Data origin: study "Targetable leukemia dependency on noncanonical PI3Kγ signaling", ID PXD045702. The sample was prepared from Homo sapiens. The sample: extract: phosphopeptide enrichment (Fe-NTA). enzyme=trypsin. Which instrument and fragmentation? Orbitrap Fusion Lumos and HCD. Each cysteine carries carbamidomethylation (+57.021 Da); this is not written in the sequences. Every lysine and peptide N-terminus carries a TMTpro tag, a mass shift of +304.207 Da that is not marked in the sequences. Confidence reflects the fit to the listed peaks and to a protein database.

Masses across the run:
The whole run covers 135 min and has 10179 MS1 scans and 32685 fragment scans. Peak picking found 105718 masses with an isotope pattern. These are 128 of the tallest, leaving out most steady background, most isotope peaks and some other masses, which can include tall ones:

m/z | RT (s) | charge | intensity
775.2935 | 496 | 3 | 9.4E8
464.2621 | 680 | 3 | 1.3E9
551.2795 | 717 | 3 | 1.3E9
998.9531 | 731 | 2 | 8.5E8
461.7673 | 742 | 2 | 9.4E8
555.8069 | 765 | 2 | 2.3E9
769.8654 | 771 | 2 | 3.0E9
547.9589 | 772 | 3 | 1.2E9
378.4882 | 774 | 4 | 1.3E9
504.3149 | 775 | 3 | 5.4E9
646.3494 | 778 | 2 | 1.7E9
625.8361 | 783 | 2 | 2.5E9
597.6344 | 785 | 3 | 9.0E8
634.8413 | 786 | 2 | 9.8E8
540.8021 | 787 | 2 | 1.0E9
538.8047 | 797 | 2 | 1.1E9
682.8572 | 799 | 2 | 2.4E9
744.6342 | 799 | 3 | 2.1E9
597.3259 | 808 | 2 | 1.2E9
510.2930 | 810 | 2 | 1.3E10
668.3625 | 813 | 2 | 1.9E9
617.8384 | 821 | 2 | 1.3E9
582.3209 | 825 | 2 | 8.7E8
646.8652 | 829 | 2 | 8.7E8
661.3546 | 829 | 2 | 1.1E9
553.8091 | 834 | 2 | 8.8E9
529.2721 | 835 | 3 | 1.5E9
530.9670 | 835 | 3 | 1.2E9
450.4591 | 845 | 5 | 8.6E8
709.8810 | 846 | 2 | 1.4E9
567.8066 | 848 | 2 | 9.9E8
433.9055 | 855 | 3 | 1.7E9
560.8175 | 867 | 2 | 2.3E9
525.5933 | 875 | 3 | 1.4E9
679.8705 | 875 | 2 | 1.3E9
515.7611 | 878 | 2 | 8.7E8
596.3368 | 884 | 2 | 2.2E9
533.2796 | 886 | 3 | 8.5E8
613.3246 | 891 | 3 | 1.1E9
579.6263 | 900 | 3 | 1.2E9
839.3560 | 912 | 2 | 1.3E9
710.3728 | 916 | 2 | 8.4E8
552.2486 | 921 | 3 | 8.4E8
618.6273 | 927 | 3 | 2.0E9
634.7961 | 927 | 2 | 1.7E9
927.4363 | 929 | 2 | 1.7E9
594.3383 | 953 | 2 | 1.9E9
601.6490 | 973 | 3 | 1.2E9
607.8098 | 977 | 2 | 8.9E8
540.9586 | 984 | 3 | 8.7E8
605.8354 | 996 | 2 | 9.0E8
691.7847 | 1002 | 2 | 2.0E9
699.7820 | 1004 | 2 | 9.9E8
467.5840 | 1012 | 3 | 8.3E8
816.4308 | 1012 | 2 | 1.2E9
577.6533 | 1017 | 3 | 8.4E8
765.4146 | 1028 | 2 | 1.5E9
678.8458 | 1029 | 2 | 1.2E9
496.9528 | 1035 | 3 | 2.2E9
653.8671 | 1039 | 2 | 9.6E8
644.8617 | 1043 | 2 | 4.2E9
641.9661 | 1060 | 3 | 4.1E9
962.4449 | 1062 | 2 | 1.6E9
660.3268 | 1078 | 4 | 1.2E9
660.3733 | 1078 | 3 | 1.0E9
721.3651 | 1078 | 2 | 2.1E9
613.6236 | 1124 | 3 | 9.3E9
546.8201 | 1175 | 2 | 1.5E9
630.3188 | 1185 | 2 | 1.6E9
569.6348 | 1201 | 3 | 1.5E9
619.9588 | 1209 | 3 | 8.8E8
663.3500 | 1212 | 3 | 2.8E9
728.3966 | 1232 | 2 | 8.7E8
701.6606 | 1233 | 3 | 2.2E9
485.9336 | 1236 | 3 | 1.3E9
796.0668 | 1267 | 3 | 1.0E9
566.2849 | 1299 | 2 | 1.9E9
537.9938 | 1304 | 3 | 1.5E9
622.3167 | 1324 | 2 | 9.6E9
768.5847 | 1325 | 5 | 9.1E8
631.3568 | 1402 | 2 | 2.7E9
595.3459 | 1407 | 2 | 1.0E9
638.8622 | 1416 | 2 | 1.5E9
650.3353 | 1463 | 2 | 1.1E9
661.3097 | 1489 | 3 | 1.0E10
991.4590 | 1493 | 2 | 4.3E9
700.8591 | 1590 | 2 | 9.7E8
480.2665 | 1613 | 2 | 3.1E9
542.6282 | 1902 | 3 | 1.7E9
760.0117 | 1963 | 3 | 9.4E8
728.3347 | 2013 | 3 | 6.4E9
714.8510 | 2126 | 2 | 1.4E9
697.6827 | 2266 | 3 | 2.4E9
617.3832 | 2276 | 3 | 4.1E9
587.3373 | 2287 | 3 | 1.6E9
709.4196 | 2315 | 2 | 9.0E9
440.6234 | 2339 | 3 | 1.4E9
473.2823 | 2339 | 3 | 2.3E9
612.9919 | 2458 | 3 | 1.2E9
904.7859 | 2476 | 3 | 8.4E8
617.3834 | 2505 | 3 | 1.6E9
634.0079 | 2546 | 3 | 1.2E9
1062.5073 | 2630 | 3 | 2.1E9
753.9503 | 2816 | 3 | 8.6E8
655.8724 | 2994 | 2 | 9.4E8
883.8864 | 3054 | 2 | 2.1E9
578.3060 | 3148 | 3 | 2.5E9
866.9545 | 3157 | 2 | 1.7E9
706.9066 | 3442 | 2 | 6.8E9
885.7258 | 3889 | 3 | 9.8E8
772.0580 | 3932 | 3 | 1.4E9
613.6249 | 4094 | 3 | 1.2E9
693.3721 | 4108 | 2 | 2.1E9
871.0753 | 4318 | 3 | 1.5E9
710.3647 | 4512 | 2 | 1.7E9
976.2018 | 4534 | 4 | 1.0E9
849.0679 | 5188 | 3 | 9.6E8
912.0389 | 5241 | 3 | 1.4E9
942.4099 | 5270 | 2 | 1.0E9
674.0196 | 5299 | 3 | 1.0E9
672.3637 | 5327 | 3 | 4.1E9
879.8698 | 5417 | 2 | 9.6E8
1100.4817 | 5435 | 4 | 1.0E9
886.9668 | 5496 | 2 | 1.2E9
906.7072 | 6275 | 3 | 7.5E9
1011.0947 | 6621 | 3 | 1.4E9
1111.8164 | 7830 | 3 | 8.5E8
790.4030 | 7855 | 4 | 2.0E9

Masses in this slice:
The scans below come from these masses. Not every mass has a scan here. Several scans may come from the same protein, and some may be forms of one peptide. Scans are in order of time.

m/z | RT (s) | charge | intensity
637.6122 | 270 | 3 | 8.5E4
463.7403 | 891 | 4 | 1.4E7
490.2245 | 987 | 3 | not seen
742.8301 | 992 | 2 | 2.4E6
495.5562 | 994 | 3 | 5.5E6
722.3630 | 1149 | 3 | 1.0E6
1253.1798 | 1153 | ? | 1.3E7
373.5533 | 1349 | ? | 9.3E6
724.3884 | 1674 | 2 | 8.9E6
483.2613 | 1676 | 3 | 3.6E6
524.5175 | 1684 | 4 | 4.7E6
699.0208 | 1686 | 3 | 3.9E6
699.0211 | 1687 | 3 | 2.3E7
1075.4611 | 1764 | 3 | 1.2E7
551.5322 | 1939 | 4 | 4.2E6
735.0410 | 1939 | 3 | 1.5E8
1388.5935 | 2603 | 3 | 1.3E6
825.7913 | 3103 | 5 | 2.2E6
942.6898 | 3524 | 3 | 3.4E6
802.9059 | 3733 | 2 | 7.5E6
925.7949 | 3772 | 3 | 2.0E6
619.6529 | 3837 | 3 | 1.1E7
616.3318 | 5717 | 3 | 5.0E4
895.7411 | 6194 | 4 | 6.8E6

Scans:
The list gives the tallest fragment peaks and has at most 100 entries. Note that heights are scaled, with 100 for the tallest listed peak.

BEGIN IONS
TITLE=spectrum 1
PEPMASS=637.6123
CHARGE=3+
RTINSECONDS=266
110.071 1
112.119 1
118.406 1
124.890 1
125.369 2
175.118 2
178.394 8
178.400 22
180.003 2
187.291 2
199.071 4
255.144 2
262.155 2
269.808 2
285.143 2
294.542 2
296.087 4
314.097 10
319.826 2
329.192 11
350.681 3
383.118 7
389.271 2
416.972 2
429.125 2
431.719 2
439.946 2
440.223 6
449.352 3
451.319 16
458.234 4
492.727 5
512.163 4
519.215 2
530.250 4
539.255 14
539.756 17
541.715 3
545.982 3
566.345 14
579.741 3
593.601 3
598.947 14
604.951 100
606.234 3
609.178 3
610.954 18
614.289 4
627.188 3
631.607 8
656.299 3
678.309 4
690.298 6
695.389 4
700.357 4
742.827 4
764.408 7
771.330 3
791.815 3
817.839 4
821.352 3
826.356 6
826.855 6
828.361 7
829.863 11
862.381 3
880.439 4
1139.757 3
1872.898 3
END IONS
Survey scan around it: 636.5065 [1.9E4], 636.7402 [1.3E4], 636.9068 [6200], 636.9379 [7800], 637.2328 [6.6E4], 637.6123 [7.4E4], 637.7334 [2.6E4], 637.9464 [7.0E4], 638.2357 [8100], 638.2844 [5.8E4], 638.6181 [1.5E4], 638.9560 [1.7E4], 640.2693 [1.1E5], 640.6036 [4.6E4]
Annotated peaks: 175.118 y1 +R, 329.192 y3 +GP, 458.234 y4 +E, 541.715 y9 2+, 606.234 y10 2+ +E, 700.357 b3 +EHE, 350.681 b3 2+, 791.815 b10 2+, 255.144 y2-NH3, 440.223 y4-H2O, 656.299 y6-H3PO4, 771.330 y7-H3PO4, 492.727 y9-H3PO4 2+, 690.298 y12-H3PO4 2+, 678.309 b9-H3PO4 2+, 742.827 b10-H3PO4 2+, 604.951 p-H3PO4 3+, 631.607 p-H2O 3+, 110.071 H immonium
Putative IDs: {"EHEEGRDS[Phospho]EEGPR": "99%"}
Source protein: Hepatoma-derived growth factor-related protein 2 (HDGFL2, Q7Z4V5)

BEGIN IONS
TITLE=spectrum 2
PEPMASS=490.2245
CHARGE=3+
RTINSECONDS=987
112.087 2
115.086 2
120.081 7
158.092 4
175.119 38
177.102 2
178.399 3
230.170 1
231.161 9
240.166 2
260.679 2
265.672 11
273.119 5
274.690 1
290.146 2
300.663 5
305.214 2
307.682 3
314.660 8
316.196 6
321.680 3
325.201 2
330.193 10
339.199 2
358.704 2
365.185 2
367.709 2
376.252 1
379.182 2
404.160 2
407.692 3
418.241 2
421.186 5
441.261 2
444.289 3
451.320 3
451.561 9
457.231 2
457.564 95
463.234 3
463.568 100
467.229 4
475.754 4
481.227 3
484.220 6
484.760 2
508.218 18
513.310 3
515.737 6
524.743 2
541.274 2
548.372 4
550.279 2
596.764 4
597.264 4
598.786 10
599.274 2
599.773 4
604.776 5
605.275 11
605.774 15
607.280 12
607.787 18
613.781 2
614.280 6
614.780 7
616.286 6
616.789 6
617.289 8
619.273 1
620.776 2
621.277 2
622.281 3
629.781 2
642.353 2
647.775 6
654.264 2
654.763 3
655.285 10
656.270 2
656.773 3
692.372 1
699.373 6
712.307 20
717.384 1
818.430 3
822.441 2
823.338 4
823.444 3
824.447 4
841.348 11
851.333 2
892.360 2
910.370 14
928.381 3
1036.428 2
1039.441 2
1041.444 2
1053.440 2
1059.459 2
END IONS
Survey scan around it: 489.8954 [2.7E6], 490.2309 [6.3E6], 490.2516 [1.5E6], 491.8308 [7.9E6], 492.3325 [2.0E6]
Annotated peaks: 175.119 y1 +R, 290.146 y2 +D, 421.186 y3 +M, 508.218 y4 +S, 655.285 y5 +F, 712.307 y6 +G, 841.348 y7 +E, 231.161 b1 2+ +R, 314.660 b2 2+ +S[Phospho], 379.182 b3 2+ +E, 407.692 b4 2+ +G, 481.227 b5 2+ +F, 524.743 b6 2+ +S, 647.775 b8 2+ +MD, 158.092 y1-NH3, 273.119 y2-NH3, 404.160 y3-NH3, 823.338 y7-H2O, 910.370 y8-H3PO4, 265.672 b2-H3PO4 2+, 330.193 b3-H3PO4 2+, 358.704 b4-H3PO4 2+, 475.754 b6-H3PO4 2+, 515.737 b6-H2O 2+, 541.274 b7-H3PO4 2+, 598.786 b8-H3PO4 2+, 457.564 p-H3PO4 3+, 484.220 p-H2O 3+, 112.087 R-NH3 immonium, 120.081 F immonium, 305.214 cleaved tag
Putative IDs: {"RS[Phospho]EGFSMDR": "99%"}
Source protein: Hepatoma-derived growth factor-related protein 2 (HDGFL2, Q7Z4V5)

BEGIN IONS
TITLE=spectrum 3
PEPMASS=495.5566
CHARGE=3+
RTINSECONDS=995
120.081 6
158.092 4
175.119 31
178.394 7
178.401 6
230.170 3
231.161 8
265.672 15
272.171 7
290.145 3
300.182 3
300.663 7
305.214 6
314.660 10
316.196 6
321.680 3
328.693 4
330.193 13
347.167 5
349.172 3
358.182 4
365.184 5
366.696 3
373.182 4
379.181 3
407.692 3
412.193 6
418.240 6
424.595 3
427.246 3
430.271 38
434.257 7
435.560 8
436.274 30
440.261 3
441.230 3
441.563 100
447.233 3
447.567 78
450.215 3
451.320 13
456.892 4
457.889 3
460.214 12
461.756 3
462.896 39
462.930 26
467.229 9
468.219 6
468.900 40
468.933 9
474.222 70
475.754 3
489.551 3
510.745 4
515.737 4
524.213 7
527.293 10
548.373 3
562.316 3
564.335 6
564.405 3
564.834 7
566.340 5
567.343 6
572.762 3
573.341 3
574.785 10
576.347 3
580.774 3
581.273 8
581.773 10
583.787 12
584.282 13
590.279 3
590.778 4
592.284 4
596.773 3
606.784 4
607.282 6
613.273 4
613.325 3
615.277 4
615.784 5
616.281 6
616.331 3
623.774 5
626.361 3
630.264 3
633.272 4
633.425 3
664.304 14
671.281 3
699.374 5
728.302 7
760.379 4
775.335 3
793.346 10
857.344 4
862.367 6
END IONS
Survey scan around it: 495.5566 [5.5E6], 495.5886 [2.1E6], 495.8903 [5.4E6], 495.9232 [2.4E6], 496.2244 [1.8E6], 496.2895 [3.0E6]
Against scan 2, this peptide measures about 16.00 Da heavier. Recurring here: scan 2's b1 2+, b2 2+, b3 2+, b4 2+, y1 and y2. Shifted by that mass: that scan's y4 to 524.213, y5 to 671.281, y6 to 728.302, y7 to 857.344.
Annotated peaks: 175.119 y1 +R, 290.145 y2 +D, 524.213 y4 +SM[Oxidation], 671.281 y5 +F, 728.302 y6 +G, 857.344 y7 +E, 231.161 b1 2+ +R, 314.660 b2 2+ +S[Phospho], 379.181 b3 2+ +E, 407.692 b4 2+ +G, 158.092 y1-NH3, 373.182 y3-CH4SO, 460.214 y4-CH4SO, 607.282 y5-CH4SO, 664.304 y6-CH4SO, 793.346 y7-CH4SO, 265.672 b2-H3PO4 2+, 330.193 b3-H3PO4 2+, 475.754 b6-H3PO4 2+, 515.737 b6-H2O 2+, 606.784 b8-H3PO4 2+, 462.896 p-H3PO4 3+, 474.222 p-CH4SO 3+, 489.551 p-H2O 3+, 120.081 F immonium, 305.214 cleaved tag
Putative IDs: {"RS[Phospho]EGFSM[Oxidation]DR": "99%"}
Source protein: Hepatoma-derived growth factor-related protein 2 (HDGFL2, Q7Z4V5)

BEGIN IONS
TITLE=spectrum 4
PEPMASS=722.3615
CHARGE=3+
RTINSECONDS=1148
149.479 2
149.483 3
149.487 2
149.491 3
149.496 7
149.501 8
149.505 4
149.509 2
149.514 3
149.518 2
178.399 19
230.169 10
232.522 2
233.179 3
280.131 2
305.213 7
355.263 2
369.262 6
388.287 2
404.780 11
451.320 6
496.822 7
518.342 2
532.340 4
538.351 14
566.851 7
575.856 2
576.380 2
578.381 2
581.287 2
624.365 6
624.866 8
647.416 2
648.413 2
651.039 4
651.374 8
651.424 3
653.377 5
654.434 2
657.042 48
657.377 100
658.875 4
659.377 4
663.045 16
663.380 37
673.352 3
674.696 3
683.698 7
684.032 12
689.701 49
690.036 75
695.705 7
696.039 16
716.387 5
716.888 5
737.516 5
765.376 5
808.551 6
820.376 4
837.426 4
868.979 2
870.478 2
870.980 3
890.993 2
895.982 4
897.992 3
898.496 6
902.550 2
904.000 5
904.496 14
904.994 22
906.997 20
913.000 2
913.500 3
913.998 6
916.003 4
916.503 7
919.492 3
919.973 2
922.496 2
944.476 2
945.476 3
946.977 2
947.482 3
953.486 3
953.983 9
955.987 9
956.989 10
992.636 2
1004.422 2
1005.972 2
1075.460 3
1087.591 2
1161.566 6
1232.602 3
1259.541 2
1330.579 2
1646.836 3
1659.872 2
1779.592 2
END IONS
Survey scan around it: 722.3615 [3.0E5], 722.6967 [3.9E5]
Annotated peaks: 451.320 y1 +K, 538.351 y2 +S, 653.377 y3 +D, 820.376 y4 +S[Phospho], 737.516 b1 +K, 369.262 b1 2+, 808.551 b2 +A, 404.780 b2 2+, 992.636 b4 +PS, 496.822 b4 2+, 532.340 b5 2+ +A, 673.352 b7 2+ +S[Phospho]D, 837.426 y5-H3PO4, 1004.422 y6-H3PO4, 1075.460 y7-H3PO4, 1259.541 y9-H3PO4, 1330.579 y10-H3PO4, 566.851 b6-H3PO4 2+, 624.365 b7-H3PO4 2+, 765.376 b9-H3PO4 2+, 689.701 p-H3PO4 3+, 305.213 cleaved tag, 624.866 b7-H3PO4 2+ M+1, 690.036 p-H3PO4 3+ M+1
Putative IDs: {"KAPSAS[Phospho]DS[Phospho]DSK": "99%"}
Source protein: Hepatoma-derived growth factor-related protein 2 (HDGFL2, Q7Z4V5)

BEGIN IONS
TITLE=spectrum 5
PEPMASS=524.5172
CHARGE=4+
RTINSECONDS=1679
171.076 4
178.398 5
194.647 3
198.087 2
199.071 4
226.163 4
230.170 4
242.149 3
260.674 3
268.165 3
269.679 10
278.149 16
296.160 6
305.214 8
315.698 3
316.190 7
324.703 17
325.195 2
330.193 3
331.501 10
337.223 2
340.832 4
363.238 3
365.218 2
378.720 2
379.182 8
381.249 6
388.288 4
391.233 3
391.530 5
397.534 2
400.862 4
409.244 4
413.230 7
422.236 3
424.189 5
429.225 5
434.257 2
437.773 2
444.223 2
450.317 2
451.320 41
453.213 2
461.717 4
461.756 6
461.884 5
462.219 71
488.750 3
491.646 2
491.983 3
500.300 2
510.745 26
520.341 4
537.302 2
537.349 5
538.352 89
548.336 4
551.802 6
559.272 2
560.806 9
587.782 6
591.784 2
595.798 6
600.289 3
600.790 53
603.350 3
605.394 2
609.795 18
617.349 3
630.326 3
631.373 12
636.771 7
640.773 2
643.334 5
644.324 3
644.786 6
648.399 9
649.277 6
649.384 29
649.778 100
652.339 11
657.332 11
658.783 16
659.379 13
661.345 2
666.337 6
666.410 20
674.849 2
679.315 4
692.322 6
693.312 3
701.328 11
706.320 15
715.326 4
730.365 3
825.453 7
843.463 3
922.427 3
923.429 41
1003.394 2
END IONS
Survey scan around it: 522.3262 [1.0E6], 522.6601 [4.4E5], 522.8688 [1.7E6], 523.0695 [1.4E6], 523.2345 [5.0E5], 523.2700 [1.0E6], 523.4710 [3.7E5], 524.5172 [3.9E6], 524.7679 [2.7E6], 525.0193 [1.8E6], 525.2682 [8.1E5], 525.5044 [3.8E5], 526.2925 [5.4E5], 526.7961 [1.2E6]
Annotated peaks: 451.320 y1 +K, 226.163 y1 2+, 538.352 y2 +S, 269.679 y2 2+, 666.410 y3 +Q, 434.257 b1 +E, 379.182 b3 2+ +RS[Phospho], 658.783 b8 2+, 715.326 b9 2+ +I, 520.341 y2-H2O, 260.674 y2-H2O 2+, 648.399 y3-H2O, 649.384 y3-NH3, 324.703 y3-H2O 2+, 325.195 y3-NH3 2+, 381.249 y4-H2O 2+, 661.345 y9-NH3 2+, 659.379 b3-H3PO4, 330.193 b3-H3PO4 2+, 378.720 b4-H3PO4 2+, 923.429 b5-H3PO4, 1003.394 b5-H2O, 462.219 b5-H3PO4 2+, 510.745 b6-H3PO4 2+, 559.272 b7-H3PO4 2+, 609.795 b8-H3PO4 2+, 649.778 b8-H2O 2+, 666.337 b9-H3PO4 2+, 706.320 b9-H2O 2+, 730.365 b10-H3PO4 2+, 242.149 internal IQ, 278.149 internal PPT-H2O, 296.160 internal PPT, 409.244 internal PPTI, 537.302 internal PPTIQ, 305.214 cleaved tag
Putative IDs: {"ERS[Phospho]PS[Phospho]PPTIQSK": "99%"}
Source protein: Genetic suppressor element 1 (GSE1, Q14687)

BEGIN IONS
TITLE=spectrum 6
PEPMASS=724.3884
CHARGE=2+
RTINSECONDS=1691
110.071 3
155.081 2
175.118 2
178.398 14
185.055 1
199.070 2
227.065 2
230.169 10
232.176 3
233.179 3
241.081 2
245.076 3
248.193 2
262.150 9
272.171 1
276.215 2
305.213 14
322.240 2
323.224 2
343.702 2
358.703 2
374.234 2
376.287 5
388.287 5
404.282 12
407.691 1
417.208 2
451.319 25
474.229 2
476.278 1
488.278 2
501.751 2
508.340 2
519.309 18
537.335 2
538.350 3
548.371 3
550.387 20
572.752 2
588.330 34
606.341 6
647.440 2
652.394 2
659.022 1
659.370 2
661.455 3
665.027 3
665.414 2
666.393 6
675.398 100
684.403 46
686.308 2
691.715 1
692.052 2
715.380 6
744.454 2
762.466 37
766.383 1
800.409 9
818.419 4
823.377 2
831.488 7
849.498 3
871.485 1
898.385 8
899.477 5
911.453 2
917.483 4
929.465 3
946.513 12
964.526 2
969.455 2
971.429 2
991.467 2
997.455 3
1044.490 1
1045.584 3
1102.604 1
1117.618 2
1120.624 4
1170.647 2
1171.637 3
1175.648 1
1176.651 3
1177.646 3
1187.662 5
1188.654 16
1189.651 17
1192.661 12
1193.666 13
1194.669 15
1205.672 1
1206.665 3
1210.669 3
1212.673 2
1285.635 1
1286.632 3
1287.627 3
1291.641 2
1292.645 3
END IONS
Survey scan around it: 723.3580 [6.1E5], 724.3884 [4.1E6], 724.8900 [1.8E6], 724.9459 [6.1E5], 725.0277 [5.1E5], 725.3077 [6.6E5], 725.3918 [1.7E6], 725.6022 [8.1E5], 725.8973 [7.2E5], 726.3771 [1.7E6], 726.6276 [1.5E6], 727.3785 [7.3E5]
Annotated peaks: 451.319 y1 +K, 550.387 y2 +V, 665.414 y3 +D, 762.466 y4 +P, 929.465 y5 +S[Phospho], 1044.490 y6 +D, 404.282 b1 +V, 519.309 b2 +D, 686.308 b3 +S[Phospho], 898.385 b5 +PD, 997.455 b6 +V, 744.454 y4-H2O, 831.488 y5-H3PO4, 911.453 y5-H2O, 946.513 y6-H3PO4, 588.330 b3-H3PO4, 800.409 b5-H3PO4, 899.477 b6-H3PO4, 376.287 a1, 969.455 a6, 675.398 p-H3PO4 2+, 715.380 p-H2O 2+, 305.213 cleaved tag
Putative IDs: {"VDS[Phospho]PDVK": "99%"}
Source protein: Hepatoma-derived growth factor-related protein 2 (HDGFL2, Q7Z4V5)

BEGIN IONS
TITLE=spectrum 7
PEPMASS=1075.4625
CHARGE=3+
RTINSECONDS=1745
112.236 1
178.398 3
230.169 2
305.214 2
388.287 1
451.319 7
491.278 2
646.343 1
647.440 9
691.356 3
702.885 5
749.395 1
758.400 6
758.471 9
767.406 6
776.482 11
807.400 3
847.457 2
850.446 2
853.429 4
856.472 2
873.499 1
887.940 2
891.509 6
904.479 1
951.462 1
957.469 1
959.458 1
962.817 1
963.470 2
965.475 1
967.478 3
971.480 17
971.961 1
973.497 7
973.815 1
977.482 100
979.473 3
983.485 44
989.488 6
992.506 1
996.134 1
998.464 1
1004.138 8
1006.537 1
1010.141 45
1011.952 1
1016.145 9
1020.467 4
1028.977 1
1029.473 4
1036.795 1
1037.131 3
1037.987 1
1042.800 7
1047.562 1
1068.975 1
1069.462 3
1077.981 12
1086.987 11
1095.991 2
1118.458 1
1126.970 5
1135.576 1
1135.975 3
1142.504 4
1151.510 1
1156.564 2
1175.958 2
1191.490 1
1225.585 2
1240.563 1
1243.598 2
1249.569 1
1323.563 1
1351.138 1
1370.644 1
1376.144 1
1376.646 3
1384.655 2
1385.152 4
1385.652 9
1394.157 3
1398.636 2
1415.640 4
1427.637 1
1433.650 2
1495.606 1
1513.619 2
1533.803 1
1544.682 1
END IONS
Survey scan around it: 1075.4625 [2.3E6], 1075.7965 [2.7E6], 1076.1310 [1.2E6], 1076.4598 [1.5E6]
Annotated peaks: 451.319 y1 +K, 647.440 y3 +PV, 776.482 y4 +E, 891.509 y5 +D, 1006.537 y6 +D, 1135.576 y7 +E, 646.343 y8 2+ +R, 702.885 y9 2+ +L, 1533.803 y10 +E, 767.406 y10 2+, 853.429 y12 2+ +GD, 491.278 b2 +GE, 691.356 b4 +AE, 847.457 b5 +R, 904.479 b6 +G, 758.471 y4-H2O, 873.499 y5-H2O, 758.400 y10-H2O 2+, 887.940 y13-H3PO4 2+, 973.497 b7-H3PO4, 1175.958 b19-H3PO4 2+, 1042.800 p-H3PO4 3+, 1069.462 p-H2O 3+, 305.214 cleaved tag
Putative IDs: {"GEAERGS[Phospho]GGS[Phospho]S[Phospho]GDELREDDEPVK": "98%"}
Source protein: Hepatoma-derived growth factor-related protein 2 (HDGFL2, Q7Z4V5)

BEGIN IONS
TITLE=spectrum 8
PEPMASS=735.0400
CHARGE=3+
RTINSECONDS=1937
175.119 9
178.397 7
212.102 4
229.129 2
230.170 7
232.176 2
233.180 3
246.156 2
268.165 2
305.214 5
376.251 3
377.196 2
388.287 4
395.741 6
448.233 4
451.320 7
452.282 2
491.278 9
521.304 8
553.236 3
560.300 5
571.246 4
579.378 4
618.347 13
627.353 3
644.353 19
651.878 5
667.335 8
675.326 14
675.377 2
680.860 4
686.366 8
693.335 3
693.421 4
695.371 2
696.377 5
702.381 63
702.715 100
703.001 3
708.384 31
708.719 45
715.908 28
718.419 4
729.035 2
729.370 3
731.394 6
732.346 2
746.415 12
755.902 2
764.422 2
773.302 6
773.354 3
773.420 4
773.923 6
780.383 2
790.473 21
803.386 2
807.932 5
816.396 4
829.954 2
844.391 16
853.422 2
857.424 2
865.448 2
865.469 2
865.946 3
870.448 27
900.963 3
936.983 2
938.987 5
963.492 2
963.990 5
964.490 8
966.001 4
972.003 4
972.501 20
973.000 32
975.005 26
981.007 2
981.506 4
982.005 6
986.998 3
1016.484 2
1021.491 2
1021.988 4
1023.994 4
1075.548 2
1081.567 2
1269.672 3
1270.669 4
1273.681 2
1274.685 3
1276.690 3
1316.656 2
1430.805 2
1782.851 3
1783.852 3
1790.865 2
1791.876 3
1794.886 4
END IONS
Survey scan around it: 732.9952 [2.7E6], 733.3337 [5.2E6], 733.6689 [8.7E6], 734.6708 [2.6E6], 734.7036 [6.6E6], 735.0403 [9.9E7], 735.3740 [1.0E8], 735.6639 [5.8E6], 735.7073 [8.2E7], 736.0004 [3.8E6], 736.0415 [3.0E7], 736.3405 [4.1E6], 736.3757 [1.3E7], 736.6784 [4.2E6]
Annotated peaks: 175.119 y1 +R, 246.156 y2 +A, 377.196 y3 +M, 448.233 y4 +A, 644.353 y6 +PV, 870.448 y8 +PE, 651.878 y9 2+ +K, 1430.805 y11 +GA, 715.908 y11 2+, 773.420 y12 2+ +D, 376.251 b1 +A, 491.278 b2 +D, 773.302 b4 +S[Phospho]D, 667.335 b7 2+ +GAK, 780.383 b9 2+ +PE, 229.129 y2-NH3, 853.422 y8-NH3, 764.422 y12-H2O 2+, 807.932 y13-H3PO4 2+, 865.448 y14-H3PO4 2+, 560.300 b3-H3PO4, 675.326 b4-H3PO4, 732.346 b5-H3PO4, 803.386 b6-H3PO4, 618.347 b7-H3PO4 2+, 731.394 b9-H3PO4 2+, 702.381 p-H3PO4 3+, 729.035 p-H2O 3+, 729.370 p-NH3 3+, 268.165 internal PVA, 305.214 cleaved tag, 702.715 p-H3PO4 3+ M+1, 773.923 y12 2+ M+1, 865.946 y14-H3PO4 2+ M+1
Putative IDs: {"ADS[Phospho]DGAKPEPVAMAR": "99%"}
Source protein: Hepatoma-derived growth factor-related protein 2 (HDGFL2, Q7Z4V5)

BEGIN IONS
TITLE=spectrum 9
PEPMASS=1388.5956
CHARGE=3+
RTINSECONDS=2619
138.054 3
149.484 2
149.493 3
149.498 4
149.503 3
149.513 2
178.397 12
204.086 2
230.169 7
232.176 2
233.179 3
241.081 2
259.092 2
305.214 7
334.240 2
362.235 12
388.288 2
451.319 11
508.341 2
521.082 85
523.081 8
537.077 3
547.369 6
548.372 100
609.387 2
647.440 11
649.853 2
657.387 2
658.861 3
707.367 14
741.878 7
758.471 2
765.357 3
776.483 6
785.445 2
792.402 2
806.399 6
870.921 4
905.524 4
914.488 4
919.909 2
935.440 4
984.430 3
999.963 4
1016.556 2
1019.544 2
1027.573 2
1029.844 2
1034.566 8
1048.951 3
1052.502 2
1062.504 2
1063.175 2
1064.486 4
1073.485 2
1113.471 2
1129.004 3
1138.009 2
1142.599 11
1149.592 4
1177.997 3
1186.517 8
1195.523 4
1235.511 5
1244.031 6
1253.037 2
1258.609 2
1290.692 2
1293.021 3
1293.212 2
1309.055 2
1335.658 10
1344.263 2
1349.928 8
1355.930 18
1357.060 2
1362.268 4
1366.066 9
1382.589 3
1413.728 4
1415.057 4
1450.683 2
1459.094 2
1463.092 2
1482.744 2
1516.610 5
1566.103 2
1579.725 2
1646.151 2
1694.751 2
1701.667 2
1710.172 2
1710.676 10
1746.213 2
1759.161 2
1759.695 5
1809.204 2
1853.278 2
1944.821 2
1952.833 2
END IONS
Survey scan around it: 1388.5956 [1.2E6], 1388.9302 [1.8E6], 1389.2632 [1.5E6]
Annotated peaks: 451.319 y1 +K, 548.372 y2 +P, 647.440 y3 +V, 776.483 y4 +E, 905.524 y5 +E, 1034.566 y6 +E, 1149.592 y7 +D, 1335.658 y9 +GE, 1450.683 y10 +D, 1579.725 y11 +E, 1694.751 y12 +D, 362.235 b1 +G, 657.387 b4 +PPT, 785.445 b5 +Q, 914.488 b6 +E, 1027.573 b7 +L, 1142.599 b8 +D, 649.853 b9 2+ +R, 1413.728 b10 +D, 707.367 b10 2+, 919.909 b13 2+ +S[Phospho]EE, 984.430 b14 2+ +E, 1048.951 b15 2+ +E, 1113.471 b16 2+ +E, 1177.997 b17 2+ +E, 1235.511 b18 2+ +D, 1293.021 b19 2+ +D, 1415.057 b21 2+ +ED, 1759.161 b27 2+, 758.471 y4-H2O, 1016.556 y6-H2O, 1482.744 b11-H3PO4, 741.878 b11-H3PO4 2+, 806.399 b12-H3PO4 2+, 870.921 b13-H3PO4 2+, 935.440 b14-H3PO4 2+, 999.963 b15-H3PO4 2+, 1064.486 b16-H3PO4 2+, 1129.004 b17-H3PO4 2+, 1186.517 b18-H3PO4 2+, 1244.031 b19-H3PO4 2+, 1366.066 b21-H3PO4 2+, 1459.094 b23-H3PO4 2+, 1516.610 b24-H3PO4 2+, 1710.172 b27-H3PO4 2+, 1759.695 b28-H3PO4 2+, 334.240 a1, 1355.930 p-H3PO4 3+, 1382.589 p-H2O 3+, 241.081 internal EE-H2O, 259.092 internal EE, 305.214 cleaved tag
Putative IDs: {"GPPTQELDRDS[Phospho]EEEEEEDDEDGEDEEEVPK": "99%"}
Source protein: Genetic suppressor element 1 (GSE1, Q14687)

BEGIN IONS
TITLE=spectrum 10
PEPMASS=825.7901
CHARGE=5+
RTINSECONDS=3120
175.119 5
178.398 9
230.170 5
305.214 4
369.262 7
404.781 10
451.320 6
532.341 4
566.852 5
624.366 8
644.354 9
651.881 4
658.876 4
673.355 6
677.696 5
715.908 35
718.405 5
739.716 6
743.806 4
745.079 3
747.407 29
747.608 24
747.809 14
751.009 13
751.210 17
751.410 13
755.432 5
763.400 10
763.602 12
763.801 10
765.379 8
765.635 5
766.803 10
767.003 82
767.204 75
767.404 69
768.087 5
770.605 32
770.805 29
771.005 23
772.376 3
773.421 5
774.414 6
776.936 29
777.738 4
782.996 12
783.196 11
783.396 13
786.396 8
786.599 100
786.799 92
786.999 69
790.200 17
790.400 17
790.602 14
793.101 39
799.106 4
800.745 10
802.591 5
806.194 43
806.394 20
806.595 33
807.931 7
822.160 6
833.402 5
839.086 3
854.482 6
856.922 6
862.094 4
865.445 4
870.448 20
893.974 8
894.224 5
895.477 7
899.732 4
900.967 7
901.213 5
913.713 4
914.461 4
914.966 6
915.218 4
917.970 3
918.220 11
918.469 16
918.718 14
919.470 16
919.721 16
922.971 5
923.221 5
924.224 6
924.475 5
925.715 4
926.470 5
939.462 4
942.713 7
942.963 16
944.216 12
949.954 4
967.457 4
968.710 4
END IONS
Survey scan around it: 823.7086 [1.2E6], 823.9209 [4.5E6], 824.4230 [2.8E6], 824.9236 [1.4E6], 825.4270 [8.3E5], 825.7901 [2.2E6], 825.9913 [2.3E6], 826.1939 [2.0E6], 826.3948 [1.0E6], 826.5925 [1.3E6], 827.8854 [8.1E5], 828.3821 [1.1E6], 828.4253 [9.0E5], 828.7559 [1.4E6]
Annotated peaks: 175.119 y1 +R, 644.354 y6, 870.448 y8 +PE, 651.881 y9 2+ +K, 715.908 y11 2+ +GA, 773.421 y12 2+ +D, 856.922 y13 2+ +S[Phospho], 949.954 y15 2+ +AD, 777.738 y16 3+ +K, 833.402 y17 3+ +S[Phospho], 369.262 b1 2+ +K, 404.781 b2 2+ +A, 532.341 b5 2+ +PSA, 673.355 b7 2+ +S[Phospho]D, 807.931 y13-H3PO4 2+, 865.445 y14-H3PO4 2+, 900.967 y15-H3PO4 2+, 566.852 b6-H3PO4 2+, 624.366 b7-H3PO4 2+, 765.379 b9-H3PO4 2+, 806.194 p-H3PO4 5+, 305.214 cleaved tag, 806.394 p-H3PO4 5+ M+1, 806.595 p-H3PO4 5+ M+2
Putative IDs: {"KAPSAS[Phospho]DS[Phospho]DS[Phospho]KADS[Phospho]DGAKPEPVAMAR": "45%", "KAPS[Phospho]ASDS[Phospho]DS[Phospho]KADS[Phospho]DGAKPEPVAMAR": "40%"}
Source protein: Hepatoma-derived growth factor-related protein 2 (HDGFL2, Q7Z4V5)

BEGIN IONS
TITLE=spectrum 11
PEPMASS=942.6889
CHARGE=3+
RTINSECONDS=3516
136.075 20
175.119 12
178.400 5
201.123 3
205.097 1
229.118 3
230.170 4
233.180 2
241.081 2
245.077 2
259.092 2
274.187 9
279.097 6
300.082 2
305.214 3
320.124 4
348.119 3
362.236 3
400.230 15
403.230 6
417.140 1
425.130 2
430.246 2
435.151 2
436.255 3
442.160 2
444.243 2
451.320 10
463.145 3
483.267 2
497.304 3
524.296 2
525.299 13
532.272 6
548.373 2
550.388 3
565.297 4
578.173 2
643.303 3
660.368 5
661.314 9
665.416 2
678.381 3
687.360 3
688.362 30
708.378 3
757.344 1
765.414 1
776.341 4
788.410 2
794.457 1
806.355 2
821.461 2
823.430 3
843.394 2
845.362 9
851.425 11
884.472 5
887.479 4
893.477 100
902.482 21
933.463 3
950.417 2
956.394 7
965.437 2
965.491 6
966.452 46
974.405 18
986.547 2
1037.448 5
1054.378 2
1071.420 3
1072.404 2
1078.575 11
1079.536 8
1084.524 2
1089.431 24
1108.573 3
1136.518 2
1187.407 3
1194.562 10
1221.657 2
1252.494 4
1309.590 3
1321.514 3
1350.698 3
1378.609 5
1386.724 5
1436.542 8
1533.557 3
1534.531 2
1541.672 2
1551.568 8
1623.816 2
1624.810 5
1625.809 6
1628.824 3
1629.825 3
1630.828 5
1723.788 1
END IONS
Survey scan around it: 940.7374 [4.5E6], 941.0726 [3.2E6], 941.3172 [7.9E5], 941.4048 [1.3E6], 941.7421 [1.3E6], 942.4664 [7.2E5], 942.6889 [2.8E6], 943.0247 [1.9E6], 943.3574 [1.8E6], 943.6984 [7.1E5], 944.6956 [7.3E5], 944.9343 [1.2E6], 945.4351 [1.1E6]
Annotated peaks: 175.119 y1 +R, 274.187 y2 +V, 403.230 y3 +E, 532.272 y4 +E, 661.314 y5 +E, 776.341 y6 +D, 1187.407 y9 +DES[Phospho], 362.236 b1 +G, 525.299 b2 +Y, 688.362 b3 +Y, 851.425 b4 +Y, 966.452 b5 +D, 1079.536 b6 +L, 1194.562 b7 +D, 1309.590 b8 +D, 643.303 y5-H2O, 845.362 y7-H3PO4, 974.405 y8-H3PO4, 1054.378 y8-H2O, 1089.431 y9-H3PO4, 1252.494 y10-H3PO4, 1534.531 y12-H3PO4, 1378.609 b9-H3PO4, 1541.672 b10-H3PO4, 497.304 a2, 660.368 a3, 823.430 a4, 201.123 internal DL-CO, 229.118 internal DL, 241.081 internal EE-H2O, 245.077 internal DE, 259.092 internal EE, 279.097 internal YD, 442.160 internal YYD, 136.075 Y immonium, 305.214 cleaved tag
Putative IDs: {"GYYYDLDDS[Phospho]YDES[Phospho]DEEEVR": "99%"}
Source protein: Genetic suppressor element 1 (GSE1, Q14687)

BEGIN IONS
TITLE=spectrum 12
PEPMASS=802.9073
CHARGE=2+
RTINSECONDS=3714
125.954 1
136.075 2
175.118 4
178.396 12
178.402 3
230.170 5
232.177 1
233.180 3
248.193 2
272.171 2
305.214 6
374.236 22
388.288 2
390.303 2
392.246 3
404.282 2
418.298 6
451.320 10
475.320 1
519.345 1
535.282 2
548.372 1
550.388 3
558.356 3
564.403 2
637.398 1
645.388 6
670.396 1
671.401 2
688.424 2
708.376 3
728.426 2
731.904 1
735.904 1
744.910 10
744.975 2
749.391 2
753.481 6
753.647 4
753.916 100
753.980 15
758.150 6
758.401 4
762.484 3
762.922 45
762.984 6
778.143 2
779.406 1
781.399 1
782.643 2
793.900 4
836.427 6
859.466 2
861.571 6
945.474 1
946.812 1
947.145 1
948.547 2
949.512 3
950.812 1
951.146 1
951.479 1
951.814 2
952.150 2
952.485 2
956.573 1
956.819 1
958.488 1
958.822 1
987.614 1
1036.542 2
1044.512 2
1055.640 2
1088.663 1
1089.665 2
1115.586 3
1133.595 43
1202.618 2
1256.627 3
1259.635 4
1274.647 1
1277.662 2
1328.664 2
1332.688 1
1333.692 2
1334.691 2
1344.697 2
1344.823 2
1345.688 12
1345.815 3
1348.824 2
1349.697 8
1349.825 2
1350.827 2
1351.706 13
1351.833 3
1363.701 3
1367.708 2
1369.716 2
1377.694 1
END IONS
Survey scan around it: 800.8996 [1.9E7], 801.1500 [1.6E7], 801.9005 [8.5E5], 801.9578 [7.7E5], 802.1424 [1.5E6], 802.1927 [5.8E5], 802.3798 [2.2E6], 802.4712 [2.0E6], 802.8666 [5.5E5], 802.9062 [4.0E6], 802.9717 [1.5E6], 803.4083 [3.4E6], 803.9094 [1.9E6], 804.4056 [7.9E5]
Annotated peaks: 175.118 y1 +R, 535.282 y5, 779.406 y7 +ML, 836.427 y8 +G, 949.512 y9 +L, 1036.542 y10 +S, 1133.595 y11 +P, 1115.586 y11-H2O, 671.401 b4-H3PO4, 728.426 b5-H3PO4, 859.466 b6-H3PO4, 753.916 p-H3PO4 2+, 793.900 p-H2O 2+, 305.214 cleaved tag
Putative IDs: {"S[Phospho]PSLGMLSTATR": "99%"}
Source protein: Genetic suppressor element 1 (GSE1, Q14687)

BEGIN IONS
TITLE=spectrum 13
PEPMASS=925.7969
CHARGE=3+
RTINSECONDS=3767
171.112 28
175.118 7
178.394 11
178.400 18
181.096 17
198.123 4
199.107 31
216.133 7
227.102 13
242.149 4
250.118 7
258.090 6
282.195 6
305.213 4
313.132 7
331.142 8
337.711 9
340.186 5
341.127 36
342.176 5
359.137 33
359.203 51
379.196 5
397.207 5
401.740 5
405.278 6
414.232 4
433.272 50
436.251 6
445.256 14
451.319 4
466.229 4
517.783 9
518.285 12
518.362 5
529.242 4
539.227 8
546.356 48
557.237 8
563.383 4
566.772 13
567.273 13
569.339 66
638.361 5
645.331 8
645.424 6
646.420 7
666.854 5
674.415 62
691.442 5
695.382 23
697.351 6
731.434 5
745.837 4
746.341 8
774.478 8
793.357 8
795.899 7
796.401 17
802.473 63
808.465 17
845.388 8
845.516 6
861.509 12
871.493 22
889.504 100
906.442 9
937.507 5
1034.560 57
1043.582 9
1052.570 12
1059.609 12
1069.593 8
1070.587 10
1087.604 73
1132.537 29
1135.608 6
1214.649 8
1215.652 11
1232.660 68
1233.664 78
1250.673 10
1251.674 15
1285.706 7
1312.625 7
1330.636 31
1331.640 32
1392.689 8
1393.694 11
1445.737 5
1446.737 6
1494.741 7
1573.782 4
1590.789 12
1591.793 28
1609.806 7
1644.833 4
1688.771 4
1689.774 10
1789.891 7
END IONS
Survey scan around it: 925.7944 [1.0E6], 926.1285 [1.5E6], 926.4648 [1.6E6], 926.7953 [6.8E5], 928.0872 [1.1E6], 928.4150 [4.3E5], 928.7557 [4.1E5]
Annotated peaks: 175.118 y1 +R, 359.203 y3 +PS, 569.339 y5 +PL, 793.357 y7 +GS[Phospho], 906.442 y8 +L, 1132.537 y10 +PE, 566.772 y10 2+, 1330.636 y12 +PT, 745.837 y13 2+ +C, 1688.771 y15 +PT, 433.272 b1 +Q, 546.356 b2 +L, 674.415 b3 +Q, 802.473 b4 +Q, 889.504 b5 +S, 1087.604 b7 +PT, 1285.706 b9 +PT, 1445.737 b10 +C, 342.176 y3-NH3, 638.361 y6-H3PO4, 695.382 y7-H3PO4, 808.465 y8-H3PO4, 937.507 y9-H3PO4, 1034.560 y10-H3PO4, 517.783 y10-H3PO4 2+, 1135.608 y11-H3PO4, 1232.660 y12-H3PO4, 1312.625 y12-H2O, 1392.689 y13-H3PO4, 1590.789 y15-H3PO4, 795.899 y15-H3PO4 2+, 871.493 b5-H2O, 1069.593 b7-H2O, 1070.587 b7-NH3, 405.278 a1, 518.362 a2, 646.420 a3, 774.478 a4, 861.509 a5, 1059.609 a7, 171.112 internal LG, 181.096 internal PT-H2O, 199.107 internal PT, 227.102 internal PE, 242.149 internal LQ, 258.090 internal CP, 340.186 internal PEL, 341.127 internal PTC-H2O, 359.137 internal PTC, 397.207 internal PTPT, 557.237 internal PTPTC, 305.213 cleaved tag, 567.273 y10 2+ M+1, 1233.664 y12-H3PO4 M+1, 1331.640 y12 M+1, 1393.694 y13-H3PO4 M+1, 1446.737 b10 M+1
Putative IDs: {"QLQQSPTPTCPTPELGS[Phospho]PLPSR": "99%"}
Source protein: Codanin-1 (CDAN1, Q8IWY9)

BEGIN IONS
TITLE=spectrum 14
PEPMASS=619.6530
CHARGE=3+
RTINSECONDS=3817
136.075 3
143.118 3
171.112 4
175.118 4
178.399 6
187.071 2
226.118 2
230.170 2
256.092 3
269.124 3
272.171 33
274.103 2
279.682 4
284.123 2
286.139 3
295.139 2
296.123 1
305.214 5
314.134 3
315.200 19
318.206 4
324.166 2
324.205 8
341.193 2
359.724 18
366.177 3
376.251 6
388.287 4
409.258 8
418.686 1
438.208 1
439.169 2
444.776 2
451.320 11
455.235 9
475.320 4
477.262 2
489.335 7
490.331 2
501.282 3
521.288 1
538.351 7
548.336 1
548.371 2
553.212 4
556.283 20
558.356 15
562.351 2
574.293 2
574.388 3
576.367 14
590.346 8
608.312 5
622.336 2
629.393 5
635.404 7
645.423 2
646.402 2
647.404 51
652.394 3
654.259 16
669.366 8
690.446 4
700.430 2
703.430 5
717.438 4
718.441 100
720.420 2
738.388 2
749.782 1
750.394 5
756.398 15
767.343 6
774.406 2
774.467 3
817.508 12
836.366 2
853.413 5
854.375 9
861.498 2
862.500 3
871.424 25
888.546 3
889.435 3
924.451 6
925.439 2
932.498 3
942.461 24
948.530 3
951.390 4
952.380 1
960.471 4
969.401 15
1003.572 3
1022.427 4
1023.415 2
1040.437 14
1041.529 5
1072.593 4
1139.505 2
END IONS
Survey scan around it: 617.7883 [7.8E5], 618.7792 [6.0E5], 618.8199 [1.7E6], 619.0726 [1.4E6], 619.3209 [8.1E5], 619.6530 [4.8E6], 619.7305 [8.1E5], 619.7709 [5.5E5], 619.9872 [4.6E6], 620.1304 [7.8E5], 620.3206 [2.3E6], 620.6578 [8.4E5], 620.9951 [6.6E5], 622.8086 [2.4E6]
Annotated peaks: 175.118 y1 +R, 272.171 y2 +P, 439.169 y3 +S[Phospho], 553.212 y4 +N, 654.259 y5 +T, 767.343 y6 +L, 854.375 y7 +S, 969.401 y8 +D, 1040.437 y9 +A, 1139.505 y10 +V, 376.251 b1 +A, 489.335 b2 +L, 576.367 b3 +S, 647.404 b4 +A, 718.441 b5 +A, 817.508 b6 +V, 888.546 b7 +A, 1003.572 b8 +D, 341.193 y3-H3PO4, 455.235 y4-H3PO4, 556.283 y5-H3PO4, 669.366 y6-H3PO4, 756.398 y7-H3PO4, 836.366 y7-H2O, 418.686 y7-H2O 2+, 871.424 y8-H3PO4, 951.390 y8-H2O, 952.380 y8-NH3, 942.461 y9-H3PO4, 1022.427 y9-H2O, 1023.415 y9-NH3, 1041.529 y10-H3PO4, 558.356 b3-H2O, 629.393 b4-H2O, 700.430 b5-H2O, 1072.593 b9-H2O, 548.371 a3, 690.446 a5, 143.118 internal AV-CO, 171.112 internal AV, 187.071 internal AD, 256.092 internal ADS-H2O, 274.103 internal ADS, 286.139 internal VAD, 305.214 cleaved tag
Putative IDs: {"ALSAAVADSLTNS[Phospho]PR": "99%"}
Source protein: Genetic suppressor element 1 (GSE1, Q14687)

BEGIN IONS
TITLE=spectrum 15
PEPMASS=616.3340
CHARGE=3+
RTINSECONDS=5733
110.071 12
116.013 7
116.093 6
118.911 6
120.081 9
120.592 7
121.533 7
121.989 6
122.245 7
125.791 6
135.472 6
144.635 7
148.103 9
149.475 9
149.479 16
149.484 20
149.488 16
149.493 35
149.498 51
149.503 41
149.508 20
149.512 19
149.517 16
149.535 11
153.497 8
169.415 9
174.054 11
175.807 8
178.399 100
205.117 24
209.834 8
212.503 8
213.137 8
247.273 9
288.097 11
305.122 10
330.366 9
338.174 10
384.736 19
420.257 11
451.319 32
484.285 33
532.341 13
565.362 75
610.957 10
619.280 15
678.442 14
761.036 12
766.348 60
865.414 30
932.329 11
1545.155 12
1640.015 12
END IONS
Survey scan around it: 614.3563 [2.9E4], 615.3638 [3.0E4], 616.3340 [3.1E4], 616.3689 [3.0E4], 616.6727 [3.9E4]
Annotated peaks: no assignments
Putative IDs: unassigned

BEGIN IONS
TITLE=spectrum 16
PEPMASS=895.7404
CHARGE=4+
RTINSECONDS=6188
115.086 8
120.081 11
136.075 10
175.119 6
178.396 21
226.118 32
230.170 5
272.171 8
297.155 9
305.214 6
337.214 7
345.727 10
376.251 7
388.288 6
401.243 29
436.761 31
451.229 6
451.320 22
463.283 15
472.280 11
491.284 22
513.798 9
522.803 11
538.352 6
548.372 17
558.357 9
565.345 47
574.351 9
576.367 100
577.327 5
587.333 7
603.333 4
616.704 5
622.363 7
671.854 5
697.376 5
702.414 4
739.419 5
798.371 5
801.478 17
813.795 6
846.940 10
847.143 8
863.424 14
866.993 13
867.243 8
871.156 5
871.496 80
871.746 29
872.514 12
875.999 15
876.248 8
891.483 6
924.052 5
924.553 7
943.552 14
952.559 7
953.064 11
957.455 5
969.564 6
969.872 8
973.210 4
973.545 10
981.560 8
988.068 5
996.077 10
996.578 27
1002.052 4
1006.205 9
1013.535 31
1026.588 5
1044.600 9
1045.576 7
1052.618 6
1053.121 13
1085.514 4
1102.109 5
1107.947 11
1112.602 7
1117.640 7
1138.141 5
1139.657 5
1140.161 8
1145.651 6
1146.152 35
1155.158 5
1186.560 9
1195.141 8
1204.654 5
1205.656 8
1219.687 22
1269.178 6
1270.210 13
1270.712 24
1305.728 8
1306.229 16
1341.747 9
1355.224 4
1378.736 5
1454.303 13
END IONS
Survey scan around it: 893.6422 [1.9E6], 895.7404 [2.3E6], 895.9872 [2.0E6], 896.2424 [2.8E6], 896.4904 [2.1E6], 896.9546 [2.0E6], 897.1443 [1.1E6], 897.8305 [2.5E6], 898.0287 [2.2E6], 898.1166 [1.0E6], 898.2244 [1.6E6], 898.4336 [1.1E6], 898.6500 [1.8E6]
Annotated peaks: 175.119 y1 +R, 272.171 y2 +P, 565.345 y5 +PPV, 981.560 y8 +PYR, 491.284 y8 2+, 376.251 b1 +A, 463.283 b2 +S, 576.367 b3 +L, 801.478 b5 +PQ, 872.514 b6 +A, 943.552 b7 +A, 1044.600 b8 +T, 1204.654 y11-H3PO4, 924.052 y14-H3PO4 2+, 952.559 y15-H3PO4 2+, 996.077 y16-H3PO4 2+, 1052.618 y17-H3PO4 2+, 1145.651 y19-H3PO4 2+, 558.357 b3-H2O, 1026.588 b8-H2O, 548.372 a3, 297.155 internal PQA, 120.081 F immonium, 136.075 Y immonium, 305.214 cleaved tag, 924.553 y14-H3PO4 2+ M+1, 953.064 y15-H3PO4 2+ M+1, 996.578 y16-H3PO4 2+ M+1, 1053.121 y17-H3PO4 2+ M+1, 1146.152 y19-H3PO4 2+ M+1, 1205.656 y11-H3PO4 M+1
Putative IDs: {"ASLPQAATFGELSGPLKPGS[Phospho]PYRPPVPR picked at isotope +1": "98%"}
Source protein: Genetic suppressor element 1 (GSE1, Q14687)

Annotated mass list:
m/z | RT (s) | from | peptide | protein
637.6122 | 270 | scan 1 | EHEEGRDS[Phospho]EEGPR | HDGFL2
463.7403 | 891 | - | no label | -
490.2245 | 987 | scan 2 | RS[Phospho]EGFSMDR | HDGFL2
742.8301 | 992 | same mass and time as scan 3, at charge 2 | RS[Phospho]EGFSM[Oxidation]DR | HDGFL2
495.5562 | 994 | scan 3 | RS[Phospho]EGFSM[Oxidation]DR | HDGFL2
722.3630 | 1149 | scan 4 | KAPSAS[Phospho]DS[Phospho]DSK | HDGFL2
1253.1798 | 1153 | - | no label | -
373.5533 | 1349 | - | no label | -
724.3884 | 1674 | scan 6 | VDS[Phospho]PDVK | HDGFL2
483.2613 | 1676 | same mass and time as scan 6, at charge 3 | VDS[Phospho]PDVK | HDGFL2
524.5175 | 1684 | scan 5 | ERS[Phospho]PS[Phospho]PPTIQSK | GSE1
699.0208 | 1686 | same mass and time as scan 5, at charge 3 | ERS[Phospho]PS[Phospho]PPTIQSK | GSE1
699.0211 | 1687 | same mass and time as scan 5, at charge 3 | ERS[Phospho]PS[Phospho]PPTIQSK | GSE1
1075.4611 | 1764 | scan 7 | GEAERGS[Phospho]GGS[Phospho]S[Phospho]GDELREDDEPVK | HDGFL2
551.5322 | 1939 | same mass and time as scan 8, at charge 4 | ADS[Phospho]DGAKPEPVAMAR | HDGFL2
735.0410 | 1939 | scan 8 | ADS[Phospho]DGAKPEPVAMAR | HDGFL2
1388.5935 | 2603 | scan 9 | GPPTQELDRDS[Phospho]EEEEEEDDEDGEDEEEVPK | GSE1
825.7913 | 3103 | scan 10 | KAPSAS[Phospho]DS[Phospho]DS[Phospho]KADS[Phospho]DGAKPEPVAMAR (site uncertain) | HDGFL2
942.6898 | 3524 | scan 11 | GYYYDLDDS[Phospho]YDES[Phospho]DEEEVR | GSE1
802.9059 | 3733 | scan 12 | S[Phospho]PSLGMLSTATR | GSE1
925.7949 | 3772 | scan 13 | QLQQSPTPTCPTPELGS[Phospho]PLPSR | CDAN1
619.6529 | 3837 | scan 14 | ALSAAVADSLTNS[Phospho]PR | GSE1
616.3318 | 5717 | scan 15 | no label | -
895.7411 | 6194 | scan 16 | ASLPQAATFGELSGPLKPGS[Phospho]PYRPPVPR picked at isotope +1 | GSE1

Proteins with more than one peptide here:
- Scans 1, 2, 3, 4, 6, 7, 8 and 10: 7 peptides of Hepatoma-derived growth factor-related protein 2 (HDGFL2, Q7Z4V5). These scans cover residues 227-252, 360-382, 453-461, 488-494 and 618-630 of its 671 residues.
- Scans 5, 9, 11, 12, 14 and 16: 6 peptides of Genetic suppressor element 1 (GSE1, Q14687). These scans cover residues 10-21, 691-718, 754-772, 824-835, 897-911 and 1091-1120 of its 1217 residues.